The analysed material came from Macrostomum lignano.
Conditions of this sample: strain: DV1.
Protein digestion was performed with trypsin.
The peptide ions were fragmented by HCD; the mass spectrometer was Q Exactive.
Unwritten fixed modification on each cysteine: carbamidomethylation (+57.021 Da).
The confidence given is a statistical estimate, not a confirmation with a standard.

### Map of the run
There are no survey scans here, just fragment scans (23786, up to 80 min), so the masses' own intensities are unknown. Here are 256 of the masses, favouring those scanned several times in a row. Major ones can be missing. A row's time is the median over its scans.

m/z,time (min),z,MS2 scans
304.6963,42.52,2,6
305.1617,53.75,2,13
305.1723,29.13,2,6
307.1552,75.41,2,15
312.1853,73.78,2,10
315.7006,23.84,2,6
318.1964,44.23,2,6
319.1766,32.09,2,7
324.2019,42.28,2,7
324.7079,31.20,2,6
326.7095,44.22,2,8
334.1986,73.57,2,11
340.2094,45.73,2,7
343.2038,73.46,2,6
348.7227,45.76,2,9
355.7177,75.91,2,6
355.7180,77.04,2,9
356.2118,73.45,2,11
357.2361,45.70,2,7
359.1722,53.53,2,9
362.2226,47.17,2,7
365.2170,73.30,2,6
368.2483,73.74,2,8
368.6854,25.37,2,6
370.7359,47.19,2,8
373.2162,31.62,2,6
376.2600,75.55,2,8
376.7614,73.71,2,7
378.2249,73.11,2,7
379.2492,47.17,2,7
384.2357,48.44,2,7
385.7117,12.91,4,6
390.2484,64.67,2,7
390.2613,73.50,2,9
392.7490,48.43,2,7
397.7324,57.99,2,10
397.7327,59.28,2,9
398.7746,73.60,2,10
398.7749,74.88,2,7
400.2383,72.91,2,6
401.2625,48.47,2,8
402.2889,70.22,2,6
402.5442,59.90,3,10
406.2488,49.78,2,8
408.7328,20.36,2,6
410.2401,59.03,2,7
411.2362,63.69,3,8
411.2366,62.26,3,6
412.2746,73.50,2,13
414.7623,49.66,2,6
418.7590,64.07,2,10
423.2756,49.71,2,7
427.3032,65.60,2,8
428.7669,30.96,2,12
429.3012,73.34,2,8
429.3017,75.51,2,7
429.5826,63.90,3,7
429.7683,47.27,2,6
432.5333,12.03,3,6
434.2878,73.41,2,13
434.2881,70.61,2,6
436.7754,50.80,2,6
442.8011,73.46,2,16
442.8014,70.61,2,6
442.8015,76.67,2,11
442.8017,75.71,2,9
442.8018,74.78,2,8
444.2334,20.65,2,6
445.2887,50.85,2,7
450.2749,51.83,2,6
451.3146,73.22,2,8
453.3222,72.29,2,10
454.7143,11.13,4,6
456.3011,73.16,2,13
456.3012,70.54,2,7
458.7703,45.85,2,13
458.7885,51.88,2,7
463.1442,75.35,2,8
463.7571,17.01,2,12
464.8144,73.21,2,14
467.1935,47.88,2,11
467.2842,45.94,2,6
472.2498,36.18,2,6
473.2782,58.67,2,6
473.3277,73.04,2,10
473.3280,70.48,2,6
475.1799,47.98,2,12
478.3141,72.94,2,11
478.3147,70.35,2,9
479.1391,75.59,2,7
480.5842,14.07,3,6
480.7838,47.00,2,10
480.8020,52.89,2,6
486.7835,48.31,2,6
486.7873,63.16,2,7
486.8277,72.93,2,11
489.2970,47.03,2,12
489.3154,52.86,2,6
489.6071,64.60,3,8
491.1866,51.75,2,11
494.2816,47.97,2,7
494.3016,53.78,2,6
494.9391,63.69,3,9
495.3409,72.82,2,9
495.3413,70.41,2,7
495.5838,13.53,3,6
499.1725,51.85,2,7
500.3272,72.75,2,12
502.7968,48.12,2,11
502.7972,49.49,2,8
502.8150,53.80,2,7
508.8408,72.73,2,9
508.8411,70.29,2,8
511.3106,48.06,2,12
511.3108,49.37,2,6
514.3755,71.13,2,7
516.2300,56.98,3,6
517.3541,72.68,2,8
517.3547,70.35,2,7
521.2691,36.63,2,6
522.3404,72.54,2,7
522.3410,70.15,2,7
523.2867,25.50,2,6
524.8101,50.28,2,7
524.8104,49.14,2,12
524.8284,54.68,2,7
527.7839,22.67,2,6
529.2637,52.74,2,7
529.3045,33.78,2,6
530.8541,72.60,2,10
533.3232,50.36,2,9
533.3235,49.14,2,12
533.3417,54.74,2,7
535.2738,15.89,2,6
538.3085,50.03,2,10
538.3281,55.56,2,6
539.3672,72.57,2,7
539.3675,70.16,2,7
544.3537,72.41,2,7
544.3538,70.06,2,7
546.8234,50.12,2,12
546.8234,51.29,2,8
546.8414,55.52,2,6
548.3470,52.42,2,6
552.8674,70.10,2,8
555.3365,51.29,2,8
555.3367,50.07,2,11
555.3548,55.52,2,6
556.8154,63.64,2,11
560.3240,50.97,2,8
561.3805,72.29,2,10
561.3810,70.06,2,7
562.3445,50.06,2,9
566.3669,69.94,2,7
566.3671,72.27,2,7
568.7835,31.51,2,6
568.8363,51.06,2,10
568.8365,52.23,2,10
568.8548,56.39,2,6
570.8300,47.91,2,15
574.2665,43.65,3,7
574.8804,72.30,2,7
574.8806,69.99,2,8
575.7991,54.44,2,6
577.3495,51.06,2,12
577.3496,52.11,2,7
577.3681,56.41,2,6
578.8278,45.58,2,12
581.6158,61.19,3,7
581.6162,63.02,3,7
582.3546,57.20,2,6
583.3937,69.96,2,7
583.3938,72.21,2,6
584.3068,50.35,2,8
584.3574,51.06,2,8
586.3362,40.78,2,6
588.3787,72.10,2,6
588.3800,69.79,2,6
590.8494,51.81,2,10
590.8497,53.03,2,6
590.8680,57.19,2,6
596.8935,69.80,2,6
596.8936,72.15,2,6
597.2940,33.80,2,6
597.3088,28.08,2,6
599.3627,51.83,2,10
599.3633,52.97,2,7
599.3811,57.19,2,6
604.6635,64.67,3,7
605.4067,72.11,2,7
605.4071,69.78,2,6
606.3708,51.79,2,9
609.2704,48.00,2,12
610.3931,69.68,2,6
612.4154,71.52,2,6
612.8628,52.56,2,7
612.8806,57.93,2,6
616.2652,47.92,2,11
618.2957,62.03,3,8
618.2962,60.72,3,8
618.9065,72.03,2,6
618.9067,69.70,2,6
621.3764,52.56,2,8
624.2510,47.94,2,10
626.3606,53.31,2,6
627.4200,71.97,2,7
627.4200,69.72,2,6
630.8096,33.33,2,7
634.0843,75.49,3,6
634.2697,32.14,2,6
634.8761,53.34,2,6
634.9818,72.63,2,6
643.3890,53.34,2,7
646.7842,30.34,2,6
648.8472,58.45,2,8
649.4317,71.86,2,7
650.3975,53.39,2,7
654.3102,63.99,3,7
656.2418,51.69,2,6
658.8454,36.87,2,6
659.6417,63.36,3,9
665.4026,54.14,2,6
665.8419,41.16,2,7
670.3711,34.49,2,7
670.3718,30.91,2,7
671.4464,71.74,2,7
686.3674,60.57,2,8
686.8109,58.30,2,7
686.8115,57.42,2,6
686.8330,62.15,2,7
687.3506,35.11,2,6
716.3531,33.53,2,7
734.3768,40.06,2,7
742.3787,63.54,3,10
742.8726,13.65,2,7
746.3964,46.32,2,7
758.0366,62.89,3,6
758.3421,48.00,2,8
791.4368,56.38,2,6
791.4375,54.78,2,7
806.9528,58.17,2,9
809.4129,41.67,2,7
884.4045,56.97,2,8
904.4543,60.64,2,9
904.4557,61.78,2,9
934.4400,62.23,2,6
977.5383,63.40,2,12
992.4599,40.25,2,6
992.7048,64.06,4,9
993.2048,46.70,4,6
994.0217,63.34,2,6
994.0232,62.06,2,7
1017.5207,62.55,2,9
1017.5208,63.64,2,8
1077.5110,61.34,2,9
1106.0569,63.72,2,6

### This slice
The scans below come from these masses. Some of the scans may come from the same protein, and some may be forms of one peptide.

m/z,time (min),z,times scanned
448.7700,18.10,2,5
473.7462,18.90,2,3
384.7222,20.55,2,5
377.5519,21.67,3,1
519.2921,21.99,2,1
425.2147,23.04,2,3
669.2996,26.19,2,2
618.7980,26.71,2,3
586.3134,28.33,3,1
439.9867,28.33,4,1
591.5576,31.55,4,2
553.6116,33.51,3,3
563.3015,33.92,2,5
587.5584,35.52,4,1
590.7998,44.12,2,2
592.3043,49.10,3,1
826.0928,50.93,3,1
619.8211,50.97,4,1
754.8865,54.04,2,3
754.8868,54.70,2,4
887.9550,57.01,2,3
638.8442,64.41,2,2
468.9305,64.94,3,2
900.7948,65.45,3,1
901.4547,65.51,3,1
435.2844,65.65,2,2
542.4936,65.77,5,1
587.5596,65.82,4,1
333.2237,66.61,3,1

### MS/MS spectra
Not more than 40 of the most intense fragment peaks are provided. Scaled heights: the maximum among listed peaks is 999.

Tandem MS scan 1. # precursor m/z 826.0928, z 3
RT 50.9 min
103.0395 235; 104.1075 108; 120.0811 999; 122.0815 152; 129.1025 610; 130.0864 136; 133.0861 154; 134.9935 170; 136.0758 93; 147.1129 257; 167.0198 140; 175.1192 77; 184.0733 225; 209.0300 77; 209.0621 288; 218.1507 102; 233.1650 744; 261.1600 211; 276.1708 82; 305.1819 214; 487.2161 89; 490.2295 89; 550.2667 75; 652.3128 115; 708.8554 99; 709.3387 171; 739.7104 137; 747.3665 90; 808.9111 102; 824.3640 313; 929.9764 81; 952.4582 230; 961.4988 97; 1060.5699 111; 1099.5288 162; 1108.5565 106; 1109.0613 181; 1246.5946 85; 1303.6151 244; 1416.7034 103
Top hit: FINDKEITVIGFFKDTTSDSAK 99%
From: Protein disulfide-isomerase (A0A1I8HRX2)
Peak assignments: 120.08 -> F immonium; 129.10 -> y1-H2O; 130.09 -> y1-NH3; 147.11 -> y1; 218.15 -> y2; 233.17 -> a2; 261.16 -> b2; 276.17 -> int(FK); 305.18 -> y3; 487.22 -> int(NDKE); 490.23 -> b4; 550.27 -> y10 2+; 652.31 -> y12 2+; 708.86 -> y13 2+; 709.34 -> y7; 747.37 -> b6; 808.91 -> y15 2+; 824.36 -> y8; 929.98 -> y17 2+; 952.46 -> y9; 961.50 -> b8; 1060.57 -> b9; 1099.53 -> y10; 1108.56 -> y20 2+; 1109.06 -> y20 2+ 13C; 1246.59 -> y11; 1303.62 -> y12; 1416.70 -> y13

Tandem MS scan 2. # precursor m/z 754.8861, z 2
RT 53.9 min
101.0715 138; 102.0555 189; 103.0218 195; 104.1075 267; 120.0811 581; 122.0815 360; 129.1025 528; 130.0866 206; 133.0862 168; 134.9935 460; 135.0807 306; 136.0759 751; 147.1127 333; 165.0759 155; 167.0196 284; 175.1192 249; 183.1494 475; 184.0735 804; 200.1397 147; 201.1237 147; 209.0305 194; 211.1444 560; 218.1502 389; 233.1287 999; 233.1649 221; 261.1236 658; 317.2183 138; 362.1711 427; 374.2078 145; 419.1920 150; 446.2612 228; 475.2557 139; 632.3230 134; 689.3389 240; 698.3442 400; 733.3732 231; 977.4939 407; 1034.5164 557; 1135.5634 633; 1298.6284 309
Top hit: IPYTGPFTADEVAK 99%
From: Protein disulfide-isomerase (A0A1I8HRX2)
Peak assignments: 102.06 -> E immonium; 120.08 -> F immonium; 129.10 -> y1-H2O; 130.09 -> y1-NH3; 136.08 -> Y immonium; 147.11 -> y1; 183.15 -> a2; 200.14 -> y2-H2O; 201.12 -> y2-NH3; 211.14 -> b2; 218.15 -> y2; 233.13 -> int(PY-CO); 261.12 -> int(PY); 317.22 -> y3; 362.17 -> int(PYT); 374.21 -> b3; 419.19 -> int(PYTG); 446.26 -> y4; 475.26 -> b4; 632.32 -> y6; 689.34 -> y13-H2O 2+; 698.34 -> y13 2+; 733.37 -> y7; 977.49 -> y9; 1034.52 -> y10; 1135.56 -> y11; 1298.63 -> y12

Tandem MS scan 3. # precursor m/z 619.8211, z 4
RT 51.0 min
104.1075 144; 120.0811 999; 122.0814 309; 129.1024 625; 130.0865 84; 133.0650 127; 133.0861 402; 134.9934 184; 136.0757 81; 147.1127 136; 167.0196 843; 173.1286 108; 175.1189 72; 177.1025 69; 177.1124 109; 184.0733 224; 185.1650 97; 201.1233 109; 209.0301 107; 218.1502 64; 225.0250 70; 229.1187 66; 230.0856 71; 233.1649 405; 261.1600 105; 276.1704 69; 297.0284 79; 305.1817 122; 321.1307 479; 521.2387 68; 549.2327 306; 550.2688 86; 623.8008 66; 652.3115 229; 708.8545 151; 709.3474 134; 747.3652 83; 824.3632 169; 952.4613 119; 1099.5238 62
The same neutral mass as scan 1, at another charge and at about the same time. Shared peaks include scan 1's y2, y3, y8, y9, y10, y10 2+, y12 2+ and y13 2+.
Top hit: FINDKEITVIGFFKDTTSDSAK 99%
From: Protein disulfide-isomerase (A0A1I8HRX2)
Peak assignments: 120.08 -> F immonium; 129.10 -> y1-H2O; 130.09 -> y1-NH3; 147.11 -> y1; 201.12 -> y2-NH3; 218.15 -> y2; 233.16 -> a2; 261.16 -> b2; 305.18 -> y3; 550.27 -> y10 2+; 623.80 -> y11 2+; 652.31 -> y12 2+; 708.85 -> y13 2+; 747.37 -> b6; 824.36 -> y8; 952.46 -> y9; 1099.52 -> y10

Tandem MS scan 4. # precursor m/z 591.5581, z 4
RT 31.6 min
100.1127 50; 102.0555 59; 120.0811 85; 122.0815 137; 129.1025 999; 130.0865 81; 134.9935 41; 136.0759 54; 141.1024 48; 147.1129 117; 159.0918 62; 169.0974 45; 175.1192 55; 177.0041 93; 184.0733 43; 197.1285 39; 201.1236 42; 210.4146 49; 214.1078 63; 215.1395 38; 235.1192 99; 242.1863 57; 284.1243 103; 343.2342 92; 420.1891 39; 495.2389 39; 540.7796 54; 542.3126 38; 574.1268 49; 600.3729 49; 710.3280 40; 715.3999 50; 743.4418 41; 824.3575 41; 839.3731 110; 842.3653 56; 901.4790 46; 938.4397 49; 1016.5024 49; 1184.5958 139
Top hit: LKPHLM[Oxidation]SQEVPADWDKEPVK 98%
From: Protein disulfide-isomerase (A0A1I8HRX2)
Peak assignments: 102.06 -> E immonium; 129.10 -> y1-H2O; 130.09 -> y1-NH3; 147.11 -> y1; 159.09 -> W immonium; 242.19 -> b2; 284.12 -> int(PAD); 343.23 -> y3; 495.24 -> int(PHLM[Oxidation]); 540.78 -> b9 2+; 600.37 -> y5; 710.33 -> int(PHLM[Oxidation]SQ); 715.40 -> y6; 901.48 -> y7; 1016.50 -> y8; 1184.60 -> y10

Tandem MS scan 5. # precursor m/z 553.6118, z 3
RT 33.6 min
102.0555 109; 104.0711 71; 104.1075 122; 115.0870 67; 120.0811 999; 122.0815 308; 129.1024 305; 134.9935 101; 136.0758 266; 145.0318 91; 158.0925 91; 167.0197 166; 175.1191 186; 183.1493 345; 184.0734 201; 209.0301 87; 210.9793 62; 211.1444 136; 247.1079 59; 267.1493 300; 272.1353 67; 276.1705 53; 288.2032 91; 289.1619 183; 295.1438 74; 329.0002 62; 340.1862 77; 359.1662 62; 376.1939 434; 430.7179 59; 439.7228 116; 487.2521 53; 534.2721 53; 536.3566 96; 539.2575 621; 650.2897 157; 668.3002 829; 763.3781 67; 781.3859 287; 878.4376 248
Top hit: FFKEQTPIEYSGGR 99%
From: Protein disulfide-isomerase (A0A1I8HRX2)
Peak assignments: 102.06 -> E immonium; 120.08 -> F immonium; 136.08 -> Y immonium; 158.09 -> y1-NH3; 175.12 -> y1; 183.15 -> int(PI-CO); 211.14 -> int(PI); 267.15 -> a2; 272.14 -> y3-NH3; 276.17 -> int(FK); 289.16 -> y3; 295.14 -> b2; 340.19 -> int(PIE); 359.17 -> y4-NH3; 376.19 -> y4; 430.72 -> b7-H2O 2+; 439.72 -> b7 2+; 487.25 -> int(KEQT); 534.27 -> b4-H2O; 539.26 -> y5; 650.29 -> y6-H2O; 668.30 -> y6; 763.38 -> b6-H2O; 781.39 -> b6; 878.44 -> b7

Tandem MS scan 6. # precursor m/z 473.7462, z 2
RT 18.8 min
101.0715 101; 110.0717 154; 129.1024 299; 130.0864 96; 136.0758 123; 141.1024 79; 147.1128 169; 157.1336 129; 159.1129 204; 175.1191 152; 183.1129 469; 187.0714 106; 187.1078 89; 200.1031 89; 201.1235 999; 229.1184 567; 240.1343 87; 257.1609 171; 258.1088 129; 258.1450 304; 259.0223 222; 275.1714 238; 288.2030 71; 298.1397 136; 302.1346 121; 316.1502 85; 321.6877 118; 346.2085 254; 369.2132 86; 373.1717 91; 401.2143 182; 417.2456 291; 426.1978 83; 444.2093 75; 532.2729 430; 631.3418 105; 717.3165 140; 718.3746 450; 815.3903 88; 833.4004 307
Top hit: LDSVDAAQK 99%
From: Protein disulfide-isomerase (A0A1I8HRX2)
Peak assignments: 101.07 -> Q immonium; 129.10 -> y1-H2O; 130.09 -> y1-NH3; 147.11 -> y1; 159.11 -> int(SV-CO); 187.07 -> int(DA); 187.11 -> int(SV); 200.10 -> int(AQ); 201.12 -> a2; 229.12 -> b2; 257.16 -> y2-H2O; 258.11 -> int(DAA); 258.15 -> y2-NH3; 275.17 -> y2; 298.14 -> b3-H2O; 302.13 -> int(DSV); 316.15 -> b3; 346.21 -> y3; 373.17 -> int(SVDA); 417.25 -> y4; 532.27 -> y5; 631.34 -> y6; 718.37 -> y7; 815.39 -> y8-H2O; 833.40 -> y8

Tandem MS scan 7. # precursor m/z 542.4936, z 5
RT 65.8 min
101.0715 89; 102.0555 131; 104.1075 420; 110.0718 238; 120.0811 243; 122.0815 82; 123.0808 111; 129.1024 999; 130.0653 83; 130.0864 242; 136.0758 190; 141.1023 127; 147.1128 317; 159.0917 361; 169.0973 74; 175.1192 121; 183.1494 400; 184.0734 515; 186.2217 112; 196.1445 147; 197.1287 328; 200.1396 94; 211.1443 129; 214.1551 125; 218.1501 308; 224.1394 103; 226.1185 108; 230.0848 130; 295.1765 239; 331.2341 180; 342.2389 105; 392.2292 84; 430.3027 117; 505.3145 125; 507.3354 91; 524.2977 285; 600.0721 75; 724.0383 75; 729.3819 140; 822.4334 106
Top hit: QLAPIWDKLGEEYKNHENIVIAK 90%
From: Protein disulfide-isomerase (A0A1I8HRX2)
Peak assignments: 101.07 -> a1; 102.06 -> E immonium; 110.07 -> H immonium; 129.10 -> y1-H2O; 130.09 -> y1-NH3; 136.08 -> Y immonium; 141.10 -> int(AP-CO); 147.11 -> y1; 159.09 -> W immonium; 169.10 -> int(AP); 183.15 -> int(PI-CO); 200.14 -> y2-H2O; 211.14 -> int(PI); 214.16 -> a2; 218.15 -> y2; 224.14 -> b2-H2O; 295.18 -> b3-H2O; 331.23 -> y3; 392.23 -> b4-H2O; 430.30 -> y4; 505.31 -> b5-H2O; 524.30 -> b9-H2O 2+

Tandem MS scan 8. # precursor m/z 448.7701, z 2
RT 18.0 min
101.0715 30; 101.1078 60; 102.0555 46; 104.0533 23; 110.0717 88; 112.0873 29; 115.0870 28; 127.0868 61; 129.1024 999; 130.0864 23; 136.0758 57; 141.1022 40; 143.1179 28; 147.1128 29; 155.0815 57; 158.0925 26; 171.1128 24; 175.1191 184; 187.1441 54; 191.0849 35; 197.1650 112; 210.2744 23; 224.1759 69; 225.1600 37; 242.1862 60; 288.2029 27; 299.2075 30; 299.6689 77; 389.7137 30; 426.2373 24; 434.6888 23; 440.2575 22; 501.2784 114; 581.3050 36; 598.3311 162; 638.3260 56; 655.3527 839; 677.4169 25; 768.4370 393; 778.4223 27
Top hit: KLGPPTQR 99%
From: Protein disulfide-isomerase (A0A1I8HRX2)
Peak assignments: 101.07 -> Q immonium; 101.11 -> a1; 112.09 -> R-NH3 immonium; 127.09 -> int(GP-CO); 143.12 -> int(LG-CO); 155.08 -> int(GP); 158.09 -> y1-NH3; 171.11 -> int(LG); 175.12 -> y1; 224.18 -> b2-H2O; 225.16 -> b2-NH3; 242.19 -> b2; 299.21 -> b3; 299.67 -> y5 2+; 440.26 -> precursor-NH3 2+; 501.28 -> y4; 581.31 -> y5-NH3; 598.33 -> y5; 638.33 -> y6-NH3; 655.35 -> y6; 768.44 -> y7

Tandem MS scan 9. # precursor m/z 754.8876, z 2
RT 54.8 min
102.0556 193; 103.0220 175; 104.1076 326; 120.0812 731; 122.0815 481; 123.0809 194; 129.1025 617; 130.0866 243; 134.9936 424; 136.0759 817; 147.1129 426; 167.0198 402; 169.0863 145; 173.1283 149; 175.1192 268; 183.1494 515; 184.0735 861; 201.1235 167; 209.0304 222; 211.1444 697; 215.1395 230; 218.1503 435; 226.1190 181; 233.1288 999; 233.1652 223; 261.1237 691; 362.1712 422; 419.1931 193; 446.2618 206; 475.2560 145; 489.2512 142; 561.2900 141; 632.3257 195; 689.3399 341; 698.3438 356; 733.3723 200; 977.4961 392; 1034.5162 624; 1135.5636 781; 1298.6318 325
Same precursor as scan 2. Shared peaks include scan 2's y4, y6, y7, y9, y10, y11, y12 and y13 2+.
Top hit: IPYTGPFTADEVAK 99%
From: Protein disulfide-isomerase (A0A1I8HRX2)
Peak assignments: 102.06 -> E immonium; 120.08 -> F immonium; 129.10 -> y1-H2O; 130.09 -> y1-NH3; 136.08 -> Y immonium; 147.11 -> y1; 183.15 -> a2; 201.12 -> y2-NH3; 211.14 -> b2; 218.15 -> y2; 233.13 -> int(PY-CO); 261.12 -> int(PY); 362.17 -> int(PYT); 419.19 -> int(PYTG); 446.26 -> y4; 475.26 -> b4; 489.25 -> y9 2+; 561.29 -> y5; 632.33 -> y6; 689.34 -> y13-H2O 2+; 698.34 -> y13 2+; 733.37 -> y7; 977.50 -> y9; 1034.52 -> y10; 1135.56 -> y11; 1298.63 -> y12

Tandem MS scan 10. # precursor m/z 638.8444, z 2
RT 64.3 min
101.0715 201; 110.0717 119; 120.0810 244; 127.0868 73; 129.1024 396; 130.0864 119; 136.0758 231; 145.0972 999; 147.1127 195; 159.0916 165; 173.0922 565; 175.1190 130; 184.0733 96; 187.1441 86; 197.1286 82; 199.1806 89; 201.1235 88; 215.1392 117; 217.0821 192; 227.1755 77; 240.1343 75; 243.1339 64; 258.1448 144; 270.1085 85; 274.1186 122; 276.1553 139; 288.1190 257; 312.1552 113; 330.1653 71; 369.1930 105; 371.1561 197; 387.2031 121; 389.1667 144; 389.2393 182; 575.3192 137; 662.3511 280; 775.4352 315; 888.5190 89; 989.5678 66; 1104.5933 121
Top hit: TADTIISWLEK 99%
From: Protein disulfide-isomerase (A0A1I8HRX2)
Peak assignments: 129.10 -> y1-H2O; 130.09 -> y1-NH3; 145.10 -> a2; 147.11 -> y1; 159.09 -> W immonium; 173.09 -> b2; 187.14 -> int(TI-CO); 197.13 -> int(TI-H2O); 199.18 -> int(II-CO); 201.12 -> int(IS); 215.14 -> int(TI); 217.08 -> int(DT); 227.18 -> int(II); 243.13 -> int(LE); 258.14 -> y2-H2O; 270.11 -> b3-H2O; 274.12 -> int(SW); 276.16 -> y2; 288.12 -> b3; 312.16 -> int(DTI-H2O); 330.17 -> int(DTI); 369.19 -> int(ISW-H2O); 371.16 -> b4-H2O; 387.20 -> int(ISW); 389.17 -> b4; 389.24 -> y3; 575.32 -> y4; 662.35 -> y5; 775.44 -> y6; 888.52 -> y7; 989.57 -> y8; 1104.59 -> y9

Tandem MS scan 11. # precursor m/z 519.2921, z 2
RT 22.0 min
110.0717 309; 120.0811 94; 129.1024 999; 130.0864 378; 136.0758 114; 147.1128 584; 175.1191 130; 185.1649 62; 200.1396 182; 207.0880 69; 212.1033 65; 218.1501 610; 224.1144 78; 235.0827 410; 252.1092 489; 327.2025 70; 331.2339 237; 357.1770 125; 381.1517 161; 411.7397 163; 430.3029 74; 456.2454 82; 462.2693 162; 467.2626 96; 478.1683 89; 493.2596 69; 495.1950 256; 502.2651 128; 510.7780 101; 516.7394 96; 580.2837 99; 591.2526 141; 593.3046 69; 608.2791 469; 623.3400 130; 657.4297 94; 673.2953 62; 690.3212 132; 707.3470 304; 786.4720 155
Against scan 7, this peptide measures about 1670.86 Da lighter. Shared peaks include that scan's y1, y2, y3 and y4.
Top hit: NHENIVIAK 99%
From: Protein disulfide-isomerase (A0A1I8HRX2)
Peak assignments: 110.07 -> H immonium; 129.10 -> y1-H2O; 130.09 -> y1-NH3; 147.11 -> y1; 200.14 -> y2-H2O; 218.15 -> y2; 224.11 -> a2; 235.08 -> b2-NH3; 252.11 -> b2; 327.20 -> int(NIV); 331.23 -> y3; 357.18 -> int(ENI); 381.15 -> b3; 430.30 -> y4; 456.25 -> int(ENIV); 462.27 -> y8 2+; 478.17 -> b4-NH3; 495.20 -> b4; 510.78 -> precursor-NH3 2+; 580.28 -> a5; 591.25 -> b5-NH3; 608.28 -> b5; 657.43 -> y6; 690.32 -> b6-NH3; 707.35 -> b6; 786.47 -> y7

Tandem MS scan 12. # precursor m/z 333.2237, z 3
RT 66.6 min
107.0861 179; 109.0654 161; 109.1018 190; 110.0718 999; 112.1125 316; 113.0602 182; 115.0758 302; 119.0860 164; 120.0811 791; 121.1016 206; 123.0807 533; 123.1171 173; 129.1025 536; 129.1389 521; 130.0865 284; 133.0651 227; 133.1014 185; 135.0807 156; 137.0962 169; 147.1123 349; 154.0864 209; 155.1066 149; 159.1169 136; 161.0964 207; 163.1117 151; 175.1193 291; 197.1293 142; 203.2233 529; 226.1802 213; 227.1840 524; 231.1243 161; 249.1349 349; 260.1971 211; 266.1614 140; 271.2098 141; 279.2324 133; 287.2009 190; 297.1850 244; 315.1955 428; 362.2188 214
Top hit: KHLLVFLK 25%
From: Protein disulfide-isomerase (A0A1I8HRX2), if the peptide is right
Peak assignments: 110.07 -> H immonium; 120.08 -> F immonium; 129.10 -> y1-H2O; 130.09 -> y1-NH3; 147.11 -> y1; 249.13 -> b2-NH3; 260.20 -> y2; 266.16 -> b2; 287.20 -> b5-H2O 2+; 362.22 -> b3-NH3

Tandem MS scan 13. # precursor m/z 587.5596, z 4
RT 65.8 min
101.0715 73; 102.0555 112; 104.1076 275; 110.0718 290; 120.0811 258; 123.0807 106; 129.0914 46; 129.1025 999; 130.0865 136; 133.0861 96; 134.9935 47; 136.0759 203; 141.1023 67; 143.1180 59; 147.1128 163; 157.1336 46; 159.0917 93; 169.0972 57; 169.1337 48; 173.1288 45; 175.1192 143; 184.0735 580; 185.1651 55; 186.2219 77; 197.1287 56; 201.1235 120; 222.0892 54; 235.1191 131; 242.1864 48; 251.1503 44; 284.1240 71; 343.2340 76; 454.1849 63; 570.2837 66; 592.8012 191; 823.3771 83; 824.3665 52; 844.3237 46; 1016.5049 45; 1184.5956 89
Compared with scan 4, this peptide measures about 15.99 Da lighter. Shared peaks include scan 4's b2, y1, y3, y8 and y10.
Top hit: LKPHLMSQEVPADWDKEPVK 90%
From: Protein disulfide-isomerase (A0A1I8HRX2)
Peak assignments: 101.07 -> Q immonium; 102.06 -> E immonium; 110.07 -> H immonium; 129.10 -> y1-H2O; 130.09 -> y1-NH3; 147.11 -> y1; 159.09 -> W immonium; 242.19 -> b2; 284.12 -> int(PAD); 343.23 -> y3; 592.80 -> y10 2+; 1016.50 -> y8; 1184.60 -> y10

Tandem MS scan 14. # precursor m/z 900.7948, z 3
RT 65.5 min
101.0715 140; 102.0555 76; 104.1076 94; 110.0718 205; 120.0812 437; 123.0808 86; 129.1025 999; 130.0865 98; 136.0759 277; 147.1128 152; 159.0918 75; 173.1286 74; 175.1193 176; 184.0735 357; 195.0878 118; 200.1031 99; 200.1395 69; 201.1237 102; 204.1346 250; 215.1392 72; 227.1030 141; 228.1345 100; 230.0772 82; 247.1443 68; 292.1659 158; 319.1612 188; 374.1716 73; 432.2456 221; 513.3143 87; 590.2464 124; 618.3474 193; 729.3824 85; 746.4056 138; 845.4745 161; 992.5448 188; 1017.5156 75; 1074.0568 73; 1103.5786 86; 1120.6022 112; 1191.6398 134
Top hit: YKPEFTDITADNLAQFVQSVLDGK as its M+1 isotope 90%
From: Protein disulfide-isomerase (A0A1I8HRX2)
Peak assignments: 101.07 -> Q immonium; 102.06 -> E immonium; 120.08 -> F immonium; 129.10 -> y1-H2O; 130.09 -> y1-NH3; 136.08 -> Y immonium; 147.11 -> y1; 200.10 -> int(AQ); 200.14 -> int(NL-CO); 204.13 -> y2; 215.14 -> int(IT); 227.10 -> int(PE); 228.13 -> int(NL); 230.08 -> int(DN); 247.14 -> int(FV); 292.17 -> b2; 319.16 -> y3; 374.17 -> int(PEF); 432.25 -> y4; 590.25 -> int(PEFTD); 618.35 -> y6; 729.38 -> y7-NH3; 746.41 -> y7; 845.47 -> y8; 992.54 -> y9; 1103.58 -> y10-NH3; 1120.60 -> y10; 1191.64 -> y11

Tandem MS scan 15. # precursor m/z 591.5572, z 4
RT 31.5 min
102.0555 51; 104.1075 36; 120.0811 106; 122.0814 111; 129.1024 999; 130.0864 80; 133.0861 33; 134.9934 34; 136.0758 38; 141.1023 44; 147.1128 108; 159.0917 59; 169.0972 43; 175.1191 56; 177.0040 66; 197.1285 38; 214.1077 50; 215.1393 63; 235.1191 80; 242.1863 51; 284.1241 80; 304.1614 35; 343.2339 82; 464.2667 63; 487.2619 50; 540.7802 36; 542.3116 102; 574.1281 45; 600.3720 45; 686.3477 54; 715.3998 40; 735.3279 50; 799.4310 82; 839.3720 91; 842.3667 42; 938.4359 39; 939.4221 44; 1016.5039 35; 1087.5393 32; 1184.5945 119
Same precursor as scan 4 and at about the same time. The peaks in common include scan 4's b2, b9 2+, y1, y3, y5, y6, y8 and y10.
Top hit: LKPHLM[Oxidation]SQEVPADWDKEPVK 98%
From: Protein disulfide-isomerase (A0A1I8HRX2)
Peak assignments: 102.06 -> E immonium; 129.10 -> y1-H2O; 130.09 -> y1-NH3; 147.11 -> y1; 159.09 -> W immonium; 242.19 -> b2; 284.12 -> int(PAD); 343.23 -> y3; 540.78 -> b9 2+; 600.37 -> y5; 715.40 -> y6; 1016.50 -> y8; 1087.54 -> y9; 1184.59 -> y10

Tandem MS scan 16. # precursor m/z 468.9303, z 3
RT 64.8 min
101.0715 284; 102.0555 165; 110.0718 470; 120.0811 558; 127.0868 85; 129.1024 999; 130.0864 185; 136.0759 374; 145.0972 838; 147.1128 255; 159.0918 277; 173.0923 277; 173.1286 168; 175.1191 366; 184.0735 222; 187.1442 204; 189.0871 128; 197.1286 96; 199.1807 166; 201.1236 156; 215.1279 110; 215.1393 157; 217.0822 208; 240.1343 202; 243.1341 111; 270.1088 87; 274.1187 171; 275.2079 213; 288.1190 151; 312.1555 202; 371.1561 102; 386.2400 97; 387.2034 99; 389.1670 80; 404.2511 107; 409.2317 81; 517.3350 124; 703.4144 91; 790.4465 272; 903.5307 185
Against scan 10, this peptide measures about 128.09 Da heavier. The peaks in common include scan 10's b2, b3, b4 and y1. Shifted by that mass: that scan's y2 to 404.25 (y3 here), y3 to 517.34 (y4 here), y4 to 703.41 (y5 here), y5 to 790.45 (y6 here), y6 to 903.53 (y7 here).
Top hit: TADTIISWLEKK 99%
From: Protein disulfide-isomerase (A0A1I8HRX2)
Peak assignments: 102.06 -> E immonium; 129.10 -> y1-H2O; 130.09 -> y1-NH3; 145.10 -> a2; 147.11 -> y1; 159.09 -> W immonium; 173.09 -> b2; 270.11 -> b3-H2O; 275.21 -> y2; 288.12 -> b3; 371.16 -> b4-H2O; 386.24 -> y3-H2O; 387.20 -> int(ISW); 389.17 -> b4; 404.25 -> y3; 517.34 -> y4; 703.41 -> y5; 790.45 -> y6; 903.53 -> y7

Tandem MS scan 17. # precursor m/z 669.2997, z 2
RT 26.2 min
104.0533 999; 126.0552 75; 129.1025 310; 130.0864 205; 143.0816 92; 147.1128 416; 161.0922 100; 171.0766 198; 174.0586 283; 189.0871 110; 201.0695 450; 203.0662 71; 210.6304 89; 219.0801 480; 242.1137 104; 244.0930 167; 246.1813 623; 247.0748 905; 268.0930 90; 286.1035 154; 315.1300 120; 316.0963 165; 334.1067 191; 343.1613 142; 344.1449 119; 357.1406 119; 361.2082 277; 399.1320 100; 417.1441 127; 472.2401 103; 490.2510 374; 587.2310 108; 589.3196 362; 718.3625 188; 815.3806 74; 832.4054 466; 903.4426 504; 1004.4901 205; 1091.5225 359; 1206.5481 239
Top hit: MDSTANEVEDVK 99%
From: Protein disulfide-isomerase (A0A1I8HRX2)
Peak assignments: 104.05 -> M immonium; 129.10 -> y1-H2O; 130.09 -> y1-NH3; 147.11 -> y1; 161.09 -> int(ST-CO); 171.08 -> int(ST-H2O); 189.09 -> int(ST); 203.07 -> int(DS); 219.08 -> a2; 244.09 -> int(NE); 246.18 -> y2; 247.07 -> b2; 315.13 -> int(ANE); 316.10 -> b3-H2O; 334.11 -> b3; 343.16 -> int(NEV); 344.14 -> int(VED); 361.21 -> y3; 417.14 -> b4-H2O; 472.24 -> y4-H2O; 490.25 -> y4; 589.32 -> y5; 718.36 -> y6; 815.38 -> y7-NH3; 832.41 -> y7; 903.44 -> y8; 1004.49 -> y9; 1091.52 -> y10; 1206.55 -> y11

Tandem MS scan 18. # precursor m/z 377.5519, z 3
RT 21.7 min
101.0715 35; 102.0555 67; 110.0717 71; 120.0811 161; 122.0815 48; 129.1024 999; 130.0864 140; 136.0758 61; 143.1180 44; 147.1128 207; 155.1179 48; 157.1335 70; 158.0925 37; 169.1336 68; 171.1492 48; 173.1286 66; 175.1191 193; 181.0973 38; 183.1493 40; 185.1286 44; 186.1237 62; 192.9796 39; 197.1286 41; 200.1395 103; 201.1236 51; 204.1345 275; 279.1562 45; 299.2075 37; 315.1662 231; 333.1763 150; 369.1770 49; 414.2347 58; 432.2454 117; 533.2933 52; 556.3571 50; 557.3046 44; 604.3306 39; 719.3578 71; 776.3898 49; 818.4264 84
Top hit: LAKVDATVEGK 99%
From: Protein disulfide-isomerase (A0A1I8HRX2)
Peak assignments: 102.06 -> E immonium; 129.10 -> y1-H2O; 130.09 -> y1-NH3; 147.11 -> y1; 157.13 -> a2; 185.13 -> b2; 186.12 -> y2-H2O; 204.13 -> y2; 299.21 -> int(AKV); 315.17 -> y3-H2O; 333.18 -> y3; 414.23 -> y4-H2O; 432.25 -> y4; 533.29 -> y5; 604.33 -> y6; 719.36 -> y7; 818.43 -> y8

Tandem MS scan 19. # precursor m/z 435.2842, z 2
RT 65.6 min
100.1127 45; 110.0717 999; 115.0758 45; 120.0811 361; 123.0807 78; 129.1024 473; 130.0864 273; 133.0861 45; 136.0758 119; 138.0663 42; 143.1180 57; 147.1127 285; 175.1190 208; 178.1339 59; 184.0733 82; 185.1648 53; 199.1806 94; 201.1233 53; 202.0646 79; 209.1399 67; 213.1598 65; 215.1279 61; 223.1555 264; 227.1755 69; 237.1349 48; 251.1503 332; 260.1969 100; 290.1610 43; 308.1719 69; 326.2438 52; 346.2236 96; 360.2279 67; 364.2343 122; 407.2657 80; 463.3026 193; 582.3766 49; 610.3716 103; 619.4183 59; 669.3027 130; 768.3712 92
Top hit: HLLVFLK 98%
From: Protein disulfide-isomerase (A0A1I8HRX2)
Peak assignments: 110.07 -> H immonium; 120.08 -> F immonium; 129.10 -> y1-H2O; 130.09 -> y1-NH3; 147.11 -> y1; 185.16 -> int(LV-CO); 199.18 -> int(LL-CO); 213.16 -> int(LV); 223.16 -> a2; 227.18 -> int(LL); 251.15 -> b2; 260.20 -> y2; 326.24 -> int(LLV); 346.22 -> b3-H2O; 360.23 -> int(LVF); 364.23 -> b3; 407.27 -> y3; 463.30 -> b4; 582.38 -> a5; 610.37 -> b5; 619.42 -> y5

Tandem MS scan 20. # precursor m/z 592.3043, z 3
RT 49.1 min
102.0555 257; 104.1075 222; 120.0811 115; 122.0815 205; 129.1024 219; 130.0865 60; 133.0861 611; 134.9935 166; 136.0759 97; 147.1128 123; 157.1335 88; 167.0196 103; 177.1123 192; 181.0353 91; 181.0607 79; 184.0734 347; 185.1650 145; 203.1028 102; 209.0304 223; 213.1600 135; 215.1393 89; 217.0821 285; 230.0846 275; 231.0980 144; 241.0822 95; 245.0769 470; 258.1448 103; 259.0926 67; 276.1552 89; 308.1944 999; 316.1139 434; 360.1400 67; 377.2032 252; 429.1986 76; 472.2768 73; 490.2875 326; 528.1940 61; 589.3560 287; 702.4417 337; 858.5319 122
Top hit: DEAITEEEGVLVLTEK 99%
From: Protein disulfide-isomerase (A0A1I8HRX2)
Peak assignments: 102.06 -> E immonium; 129.10 -> y1-H2O; 130.09 -> y1-NH3; 147.11 -> y1; 217.08 -> a2; 245.08 -> b2; 258.14 -> y2-H2O; 276.16 -> y2; 316.11 -> b3; 360.14 -> int(TEE); 377.20 -> y3; 429.20 -> b4; 472.28 -> y4-H2O; 490.29 -> y4; 589.36 -> y5; 702.44 -> y6; 858.53 -> y8

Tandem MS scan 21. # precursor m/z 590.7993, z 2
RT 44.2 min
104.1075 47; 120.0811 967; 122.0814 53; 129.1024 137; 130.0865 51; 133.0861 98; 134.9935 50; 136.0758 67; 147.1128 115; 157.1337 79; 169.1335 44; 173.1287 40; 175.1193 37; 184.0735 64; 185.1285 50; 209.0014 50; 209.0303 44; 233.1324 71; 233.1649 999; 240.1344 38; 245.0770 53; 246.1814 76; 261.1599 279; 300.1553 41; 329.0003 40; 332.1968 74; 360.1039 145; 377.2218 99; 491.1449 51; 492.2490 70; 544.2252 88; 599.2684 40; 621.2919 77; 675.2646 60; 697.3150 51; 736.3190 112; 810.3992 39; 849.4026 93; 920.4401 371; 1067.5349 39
Top hit: FIALDEDMVK 99%
From: Protein disulfide-isomerase (A0A1I8HRX2)
Peak assignments: 120.08 -> F immonium; 129.10 -> y1-H2O; 130.09 -> y1-NH3; 147.11 -> y1; 157.13 -> int(IA-CO); 185.13 -> int(IA); 233.16 -> a2; 245.08 -> int(DE); 246.18 -> y2; 261.16 -> b2; 300.16 -> int(ALD); 332.20 -> b3; 360.10 -> int(DED); 377.22 -> y3; 491.14 -> int(DEDM); 492.25 -> y4; 621.29 -> y5; 736.32 -> y6; 849.40 -> y7; 920.44 -> y8

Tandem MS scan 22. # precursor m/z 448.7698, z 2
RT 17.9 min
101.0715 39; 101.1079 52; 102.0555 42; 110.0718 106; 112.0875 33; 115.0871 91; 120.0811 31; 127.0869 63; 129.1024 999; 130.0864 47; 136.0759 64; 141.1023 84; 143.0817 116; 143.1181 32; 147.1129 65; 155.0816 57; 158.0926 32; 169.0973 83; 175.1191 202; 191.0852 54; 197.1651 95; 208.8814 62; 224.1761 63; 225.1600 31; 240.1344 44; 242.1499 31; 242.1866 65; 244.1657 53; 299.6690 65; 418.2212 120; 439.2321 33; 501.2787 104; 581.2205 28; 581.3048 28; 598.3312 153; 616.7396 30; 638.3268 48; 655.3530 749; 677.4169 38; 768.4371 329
The same precursor as scan 8 and at about the same time. Shared peaks include that scan's b2, y1, y4, y5, y5 2+, y6 and y7.
Top hit: KLGPPTQR 99%
From: Protein disulfide-isomerase (A0A1I8HRX2)
Peak assignments: 101.07 -> Q immonium; 101.11 -> a1; 112.09 -> R-NH3 immonium; 127.09 -> int(GP-CO); 155.08 -> int(GP); 158.09 -> y1-NH3; 175.12 -> y1; 224.18 -> b2-H2O; 225.16 -> b2-NH3; 242.19 -> b2; 299.67 -> y5 2+; 501.28 -> y4; 581.30 -> y5-NH3; 598.33 -> y5; 638.33 -> y6-NH3; 655.35 -> y6; 768.44 -> y7

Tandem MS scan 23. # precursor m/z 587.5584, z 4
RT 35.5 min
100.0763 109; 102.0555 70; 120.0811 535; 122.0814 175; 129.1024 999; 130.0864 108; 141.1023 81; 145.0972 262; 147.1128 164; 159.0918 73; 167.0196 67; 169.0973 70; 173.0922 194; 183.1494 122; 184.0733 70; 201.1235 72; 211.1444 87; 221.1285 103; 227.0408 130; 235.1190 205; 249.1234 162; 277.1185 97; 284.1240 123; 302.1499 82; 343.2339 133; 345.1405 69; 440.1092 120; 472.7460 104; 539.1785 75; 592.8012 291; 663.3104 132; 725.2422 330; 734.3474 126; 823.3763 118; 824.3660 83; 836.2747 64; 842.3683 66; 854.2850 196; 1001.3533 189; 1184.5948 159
Same precursor as scan 13, but 30 min earlier. Recurring here: that scan's y1, y3, y10 and y10 2+.
Top hit: LKPHLMSQEVPADWDKEPVK 60%
From: Protein disulfide-isomerase (A0A1I8HRX2), if the peptide is right
Peak assignments: 102.06 -> E immonium; 129.10 -> y1-H2O; 130.09 -> y1-NH3; 147.11 -> y1; 159.09 -> W immonium; 343.23 -> y3; 592.80 -> y10 2+; 1184.59 -> y10

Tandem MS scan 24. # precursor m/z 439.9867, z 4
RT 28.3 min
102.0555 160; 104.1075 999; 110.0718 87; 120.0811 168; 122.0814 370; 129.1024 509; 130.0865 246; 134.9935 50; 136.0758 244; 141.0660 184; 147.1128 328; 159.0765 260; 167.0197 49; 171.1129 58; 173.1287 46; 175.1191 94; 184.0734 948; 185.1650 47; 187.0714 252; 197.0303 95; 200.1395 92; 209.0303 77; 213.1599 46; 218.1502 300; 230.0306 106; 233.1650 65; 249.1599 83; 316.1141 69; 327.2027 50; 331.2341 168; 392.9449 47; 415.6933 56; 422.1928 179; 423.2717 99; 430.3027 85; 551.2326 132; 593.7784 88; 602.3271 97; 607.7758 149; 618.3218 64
Compared with scan 11, this peptide measures about 719.35 Da heavier. Shared peaks include scan 11's y1, y2, y3 and y4.
Top hit: LGEEYKNHENIVIAK 90%
From: Protein disulfide-isomerase (A0A1I8HRX2)
Peak assignments: 102.06 -> E immonium; 110.07 -> H immonium; 129.10 -> y1-H2O; 130.09 -> y1-NH3; 136.08 -> Y immonium; 147.11 -> y1; 171.11 -> b2; 200.14 -> y2-H2O; 218.15 -> y2; 316.11 -> int(GEE); 327.20 -> int(NIV); 331.23 -> y3; 430.30 -> y4; 607.78 -> b10 2+

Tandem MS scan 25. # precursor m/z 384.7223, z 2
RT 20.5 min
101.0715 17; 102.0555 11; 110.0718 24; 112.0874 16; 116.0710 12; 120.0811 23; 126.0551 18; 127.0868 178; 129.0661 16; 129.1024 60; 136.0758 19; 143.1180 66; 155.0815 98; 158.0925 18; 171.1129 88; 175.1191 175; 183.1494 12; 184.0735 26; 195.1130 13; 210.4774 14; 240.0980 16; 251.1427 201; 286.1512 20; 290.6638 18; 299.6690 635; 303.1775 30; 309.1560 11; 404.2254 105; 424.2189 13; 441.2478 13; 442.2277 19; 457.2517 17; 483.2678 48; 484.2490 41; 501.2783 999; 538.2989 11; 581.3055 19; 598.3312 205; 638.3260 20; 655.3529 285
Against scan 22, this peptide measures about 128.09 Da lighter. Recurring here: scan 22's y1, y4, y5, y5 2+ and y6.
Top hit: LGPPTQR 99%
From: Protein disulfide-isomerase (A0A1I8HRX2)
Peak assignments: 101.07 -> Q immonium; 112.09 -> R-NH3 immonium; 127.09 -> int(GP-CO); 143.12 -> a2; 155.08 -> int(GP); 158.09 -> y1-NH3; 171.11 -> b2; 175.12 -> y1; 195.11 -> int(PP); 251.14 -> y4 2+; 286.15 -> y2-NH3; 290.66 -> y5-H2O 2+; 299.67 -> y5 2+; 303.18 -> y2; 404.23 -> y3; 424.22 -> int(PPTQ); 483.27 -> y4-H2O; 484.25 -> y4-NH3; 501.28 -> y4; 581.31 -> y5-NH3; 598.33 -> y5; 638.33 -> y6-NH3; 655.35 -> y6

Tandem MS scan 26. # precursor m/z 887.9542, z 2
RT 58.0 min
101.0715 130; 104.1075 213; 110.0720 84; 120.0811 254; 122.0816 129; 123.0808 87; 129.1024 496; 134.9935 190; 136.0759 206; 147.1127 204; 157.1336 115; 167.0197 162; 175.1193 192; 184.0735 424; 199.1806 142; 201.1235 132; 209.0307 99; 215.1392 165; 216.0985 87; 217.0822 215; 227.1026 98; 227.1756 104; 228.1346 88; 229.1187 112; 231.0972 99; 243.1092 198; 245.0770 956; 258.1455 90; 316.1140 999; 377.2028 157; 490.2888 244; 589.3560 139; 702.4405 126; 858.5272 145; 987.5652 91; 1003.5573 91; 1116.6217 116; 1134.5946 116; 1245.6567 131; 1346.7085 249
Same neutral mass as scan 20, at another charge, but 9 min later. Shared peaks include scan 20's b2, b3, y1, y3, y4, y5, y6 and y8.
Top hit: DEAITEEEGVLVLTEK 99%
From: Protein disulfide-isomerase (A0A1I8HRX2)
Peak assignments: 129.10 -> y1-H2O; 147.11 -> y1; 215.14 -> int(IT); 217.08 -> a2; 231.10 -> int(TE); 245.08 -> b2; 258.15 -> y2-H2O; 316.11 -> b3; 377.20 -> y3; 490.29 -> y4; 589.36 -> y5; 702.44 -> y6; 858.53 -> y8; 987.57 -> y9; 1116.62 -> y10; 1245.66 -> y11; 1346.71 -> y12

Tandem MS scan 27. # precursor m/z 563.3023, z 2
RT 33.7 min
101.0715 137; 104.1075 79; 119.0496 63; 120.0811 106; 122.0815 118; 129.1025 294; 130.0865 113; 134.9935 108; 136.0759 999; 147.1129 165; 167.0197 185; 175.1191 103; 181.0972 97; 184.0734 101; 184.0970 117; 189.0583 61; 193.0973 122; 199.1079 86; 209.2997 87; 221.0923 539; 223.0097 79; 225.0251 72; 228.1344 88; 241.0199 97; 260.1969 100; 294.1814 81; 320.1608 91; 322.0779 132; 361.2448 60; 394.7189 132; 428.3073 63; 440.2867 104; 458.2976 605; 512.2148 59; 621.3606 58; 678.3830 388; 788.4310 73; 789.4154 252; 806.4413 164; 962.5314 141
Top hit: YGVQGYPTIK 99%
From: Protein disulfide-isomerase (A0A1I8HRX2)
Peak assignments: 101.07 -> Q immonium; 129.10 -> y1-H2O; 130.09 -> y1-NH3; 136.08 -> Y immonium; 147.11 -> y1; 181.10 -> int(PT-H2O); 193.10 -> a2; 199.11 -> int(PT); 221.09 -> b2; 228.13 -> int(VQ); 260.20 -> y2; 320.16 -> b3; 361.24 -> y3; 394.72 -> y7-H2O 2+; 440.29 -> y4-H2O; 458.30 -> y4; 621.36 -> y5; 678.38 -> y6; 788.43 -> y7-H2O; 789.42 -> y7-NH3; 806.44 -> y7; 962.53 -> y9

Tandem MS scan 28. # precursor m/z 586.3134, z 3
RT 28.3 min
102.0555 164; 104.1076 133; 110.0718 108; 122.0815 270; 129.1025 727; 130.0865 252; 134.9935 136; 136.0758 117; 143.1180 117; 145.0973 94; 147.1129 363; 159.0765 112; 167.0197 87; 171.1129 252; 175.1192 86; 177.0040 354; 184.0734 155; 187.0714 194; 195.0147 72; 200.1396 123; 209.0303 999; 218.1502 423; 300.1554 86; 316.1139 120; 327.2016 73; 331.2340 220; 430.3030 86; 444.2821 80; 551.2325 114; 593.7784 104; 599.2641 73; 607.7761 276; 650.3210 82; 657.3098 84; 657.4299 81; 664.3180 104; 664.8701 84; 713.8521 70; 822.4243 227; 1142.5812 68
The same neutral mass as scan 24, at another charge and at about the same time. Shared peaks include scan 24's b2, b10 2+, y1, y2, y3 and y4.
Top hit: LGEEYKNHENIVIAK 99%
From: Protein disulfide-isomerase (A0A1I8HRX2)
Peak assignments: 102.06 -> E immonium; 110.07 -> H immonium; 129.10 -> y1-H2O; 130.09 -> y1-NH3; 136.08 -> Y immonium; 143.12 -> a2; 147.11 -> y1; 171.11 -> b2; 200.14 -> y2-H2O; 218.15 -> y2; 300.16 -> b3; 316.11 -> int(GEE); 327.20 -> int(NIV); 331.23 -> y3; 430.30 -> y4; 599.26 -> b10-NH3 2+; 607.78 -> b10 2+; 657.43 -> y6; 664.32 -> b11 2+; 664.87 -> y11 2+; 713.85 -> b12 2+; 822.42 -> y14 2+

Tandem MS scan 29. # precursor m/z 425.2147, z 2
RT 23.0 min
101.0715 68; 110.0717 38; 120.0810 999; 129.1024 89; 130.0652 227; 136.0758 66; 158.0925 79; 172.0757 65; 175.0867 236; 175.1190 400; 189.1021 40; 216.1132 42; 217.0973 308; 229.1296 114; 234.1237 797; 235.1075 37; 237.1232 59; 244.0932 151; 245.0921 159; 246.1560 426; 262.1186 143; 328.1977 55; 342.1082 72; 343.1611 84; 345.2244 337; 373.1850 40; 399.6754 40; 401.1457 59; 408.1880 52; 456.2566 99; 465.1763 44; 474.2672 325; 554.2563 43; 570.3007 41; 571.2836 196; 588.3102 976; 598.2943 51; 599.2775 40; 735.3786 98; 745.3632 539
Top hit: NFNEVAR 99%
From: Protein disulfide-isomerase (A0A1I8HRX2)
Peak assignments: 120.08 -> F immonium; 158.09 -> y1-NH3; 175.12 -> y1; 229.13 -> y2-NH3; 234.12 -> a2; 244.09 -> int(NE); 245.09 -> b2-NH3; 246.16 -> y2; 262.12 -> b2; 328.20 -> y3-NH3; 343.16 -> int(NEV); 345.22 -> y3; 456.26 -> y4-H2O; 474.27 -> y4; 570.30 -> y5-H2O; 571.28 -> y5-NH3; 588.31 -> y5; 735.38 -> y6

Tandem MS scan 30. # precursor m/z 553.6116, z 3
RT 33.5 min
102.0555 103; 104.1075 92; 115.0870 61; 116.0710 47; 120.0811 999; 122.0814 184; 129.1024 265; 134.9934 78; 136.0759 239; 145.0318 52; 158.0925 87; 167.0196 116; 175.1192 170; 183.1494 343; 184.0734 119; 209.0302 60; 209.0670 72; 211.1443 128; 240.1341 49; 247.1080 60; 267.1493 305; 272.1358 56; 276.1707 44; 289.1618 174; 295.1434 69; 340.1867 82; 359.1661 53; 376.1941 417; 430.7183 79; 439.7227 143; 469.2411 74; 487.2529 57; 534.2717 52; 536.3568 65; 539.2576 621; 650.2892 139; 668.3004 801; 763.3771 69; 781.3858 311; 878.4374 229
Same precursor as scan 5 and at about the same time. Shared peaks include scan 5's b6, b7, b7 2+, y1, y3, y4, y5 and y6.
Top hit: FFKEQTPIEYSGGR 99%
From: Protein disulfide-isomerase (A0A1I8HRX2)
Peak assignments: 102.06 -> E immonium; 120.08 -> F immonium; 136.08 -> Y immonium; 158.09 -> y1-NH3; 175.12 -> y1; 183.15 -> int(PI-CO); 211.14 -> int(PI); 267.15 -> a2; 272.14 -> y3-NH3; 276.17 -> int(FK); 289.16 -> y3; 295.14 -> b2; 340.19 -> int(PIE); 359.17 -> y4-NH3; 376.19 -> y4; 430.72 -> b7-H2O 2+; 439.72 -> b7 2+; 487.25 -> int(KEQT); 534.27 -> b4-H2O; 539.26 -> y5; 650.29 -> y6-H2O; 668.30 -> y6; 763.38 -> b6-H2O; 781.39 -> b6; 878.44 -> b7

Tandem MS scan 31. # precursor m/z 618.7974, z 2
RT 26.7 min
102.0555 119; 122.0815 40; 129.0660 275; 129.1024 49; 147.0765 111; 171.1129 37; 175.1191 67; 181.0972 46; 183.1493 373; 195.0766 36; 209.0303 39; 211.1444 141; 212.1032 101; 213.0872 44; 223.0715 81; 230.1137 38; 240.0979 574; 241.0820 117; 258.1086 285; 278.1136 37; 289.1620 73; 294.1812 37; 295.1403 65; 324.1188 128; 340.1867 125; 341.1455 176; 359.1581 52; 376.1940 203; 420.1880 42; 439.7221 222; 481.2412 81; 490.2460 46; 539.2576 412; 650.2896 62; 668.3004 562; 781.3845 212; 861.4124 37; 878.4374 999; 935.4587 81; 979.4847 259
Relative to scan 30, the neutral mass is about 422.23 Da lighter. The peaks in common include that scan's y1, y3, y4, y5 and y6. Shifted by that mass: that scan's b6 to 359.16 (b3 here).
Top hit: EQTPIEYSGGR 99%
From: Protein disulfide-isomerase (A0A1I8HRX2)
Peak assignments: 102.06 -> a1; 175.12 -> y1; 183.15 -> int(PI-CO); 211.14 -> int(PI); 230.11 -> a2; 240.10 -> b2-H2O; 241.08 -> b2-NH3; 258.11 -> b2; 289.16 -> y3; 340.19 -> int(PIE); 341.15 -> b3-H2O; 359.16 -> b3; 376.19 -> y4; 439.72 -> y8 2+; 481.24 -> y9-H2O 2+; 490.25 -> y9 2+; 539.26 -> y5; 650.29 -> y6-H2O; 668.30 -> y6; 781.38 -> y7; 878.44 -> y8; 979.48 -> y9

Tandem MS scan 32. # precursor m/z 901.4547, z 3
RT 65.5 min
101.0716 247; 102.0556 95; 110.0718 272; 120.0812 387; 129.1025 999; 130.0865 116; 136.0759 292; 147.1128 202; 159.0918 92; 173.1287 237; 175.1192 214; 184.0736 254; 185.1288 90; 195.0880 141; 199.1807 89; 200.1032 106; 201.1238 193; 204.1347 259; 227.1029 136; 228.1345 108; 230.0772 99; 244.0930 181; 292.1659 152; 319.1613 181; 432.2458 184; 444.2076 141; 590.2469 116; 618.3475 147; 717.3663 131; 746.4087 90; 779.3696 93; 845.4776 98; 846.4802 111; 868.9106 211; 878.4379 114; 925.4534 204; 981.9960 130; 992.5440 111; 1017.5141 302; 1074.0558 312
Top hit: YKPEFTDITADN[Deamidated]LAQFVQSVLDGK as its M+2 isotope 75% or YKPEFTDITADNLAQ[Deamidated]FVQSVLDGK as its M+2 isotope 10%
From: Protein disulfide-isomerase (A0A1I8HRX2)
Peak assignments for the first candidate: 101.07 -> Q immonium; 102.06 -> E immonium; 120.08 -> F immonium; 129.10 -> y1-H2O; 130.09 -> y1-NH3; 136.08 -> Y immonium; 147.11 -> y1; 204.13 -> y2; 292.17 -> b2; 319.16 -> y3; 432.25 -> y4; 590.25 -> int(PEFTD); 618.35 -> y6; 746.41 -> y7; 845.48 -> y8; 846.48 -> y8 13C; 992.54 -> y9

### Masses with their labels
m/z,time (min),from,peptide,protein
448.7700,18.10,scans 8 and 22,KLGPPTQR,Protein disulfide-isomerase (A0A1I8HRX2)
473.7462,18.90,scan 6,LDSVDAAQK,Protein disulfide-isomerase (A0A1I8HRX2)
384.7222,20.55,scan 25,LGPPTQR,Protein disulfide-isomerase (A0A1I8HRX2)
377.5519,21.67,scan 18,LAKVDATVEGK,Protein disulfide-isomerase (A0A1I8HRX2)
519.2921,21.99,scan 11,NHENIVIAK,Protein disulfide-isomerase (A0A1I8HRX2)
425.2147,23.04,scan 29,NFNEVAR,Protein disulfide-isomerase (A0A1I8HRX2)
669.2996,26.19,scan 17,MDSTANEVEDVK,Protein disulfide-isomerase (A0A1I8HRX2)
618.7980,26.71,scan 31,EQTPIEYSGGR,Protein disulfide-isomerase (A0A1I8HRX2)
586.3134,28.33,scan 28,LGEEYKNHENIVIAK,Protein disulfide-isomerase (A0A1I8HRX2)
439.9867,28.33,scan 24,LGEEYKNHENIVIAK,Protein disulfide-isomerase (A0A1I8HRX2)
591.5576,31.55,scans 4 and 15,LKPHLM[Oxidation]SQEVPADWDKEPVK,Protein disulfide-isomerase (A0A1I8HRX2)
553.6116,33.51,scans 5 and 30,FFKEQTPIEYSGGR,Protein disulfide-isomerase (A0A1I8HRX2)
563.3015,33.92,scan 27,YGVQGYPTIK,Protein disulfide-isomerase (A0A1I8HRX2)
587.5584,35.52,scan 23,LKPHLMSQEVPADWDKEPVK (uncertain),"Protein disulfide-isomerase (A0A1I8HRX2), if the peptide is right"
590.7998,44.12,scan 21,FIALDEDMVK,Protein disulfide-isomerase (A0A1I8HRX2)
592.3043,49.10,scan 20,DEAITEEEGVLVLTEK,Protein disulfide-isomerase (A0A1I8HRX2)
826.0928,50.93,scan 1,FINDKEITVIGFFKDTTSDSAK,Protein disulfide-isomerase (A0A1I8HRX2)
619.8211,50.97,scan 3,FINDKEITVIGFFKDTTSDSAK,Protein disulfide-isomerase (A0A1I8HRX2)
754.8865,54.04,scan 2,IPYTGPFTADEVAK,Protein disulfide-isomerase (A0A1I8HRX2)
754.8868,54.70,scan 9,IPYTGPFTADEVAK,Protein disulfide-isomerase (A0A1I8HRX2)
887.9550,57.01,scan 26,DEAITEEEGVLVLTEK,Protein disulfide-isomerase (A0A1I8HRX2)
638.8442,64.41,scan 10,TADTIISWLEK,Protein disulfide-isomerase (A0A1I8HRX2)
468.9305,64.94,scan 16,TADTIISWLEKK,Protein disulfide-isomerase (A0A1I8HRX2)
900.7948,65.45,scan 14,YKPEFTDITADNLAQFVQSVLDGK as its M+1 isotope,Protein disulfide-isomerase (A0A1I8HRX2)
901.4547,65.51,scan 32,YKPEFTDITADN[Deamidated]LAQFVQSVLDGK as its M+2 isotope (uncertain),Protein disulfide-isomerase (A0A1I8HRX2)
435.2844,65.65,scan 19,HLLVFLK,Protein disulfide-isomerase (A0A1I8HRX2)
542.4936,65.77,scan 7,QLAPIWDKLGEEYKNHENIVIAK,Protein disulfide-isomerase (A0A1I8HRX2)
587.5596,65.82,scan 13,LKPHLMSQEVPADWDKEPVK,Protein disulfide-isomerase (A0A1I8HRX2)
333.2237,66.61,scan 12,KHLLVFLK (only a guess),"Protein disulfide-isomerase (A0A1I8HRX2), if the peptide is right"

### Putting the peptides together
- Scans 1, 2, 3, 4, 5, 6, 7, 8, 9, 10, 11, 13, 14, 15, 16, 17, 18, 19, 20, 21, 22, 24, 25, 26, 27, 28, 29, 30, 31 and 32: 21 peptides of Protein disulfide-isomerase (A0A1I8HRX2). These scans cover residues 19-34, 81-91, 96-169, 214-227, 256-262, 318-371, 377-383 and 403-437 of its 493 residues. Scans 12 and 23 may belong here too.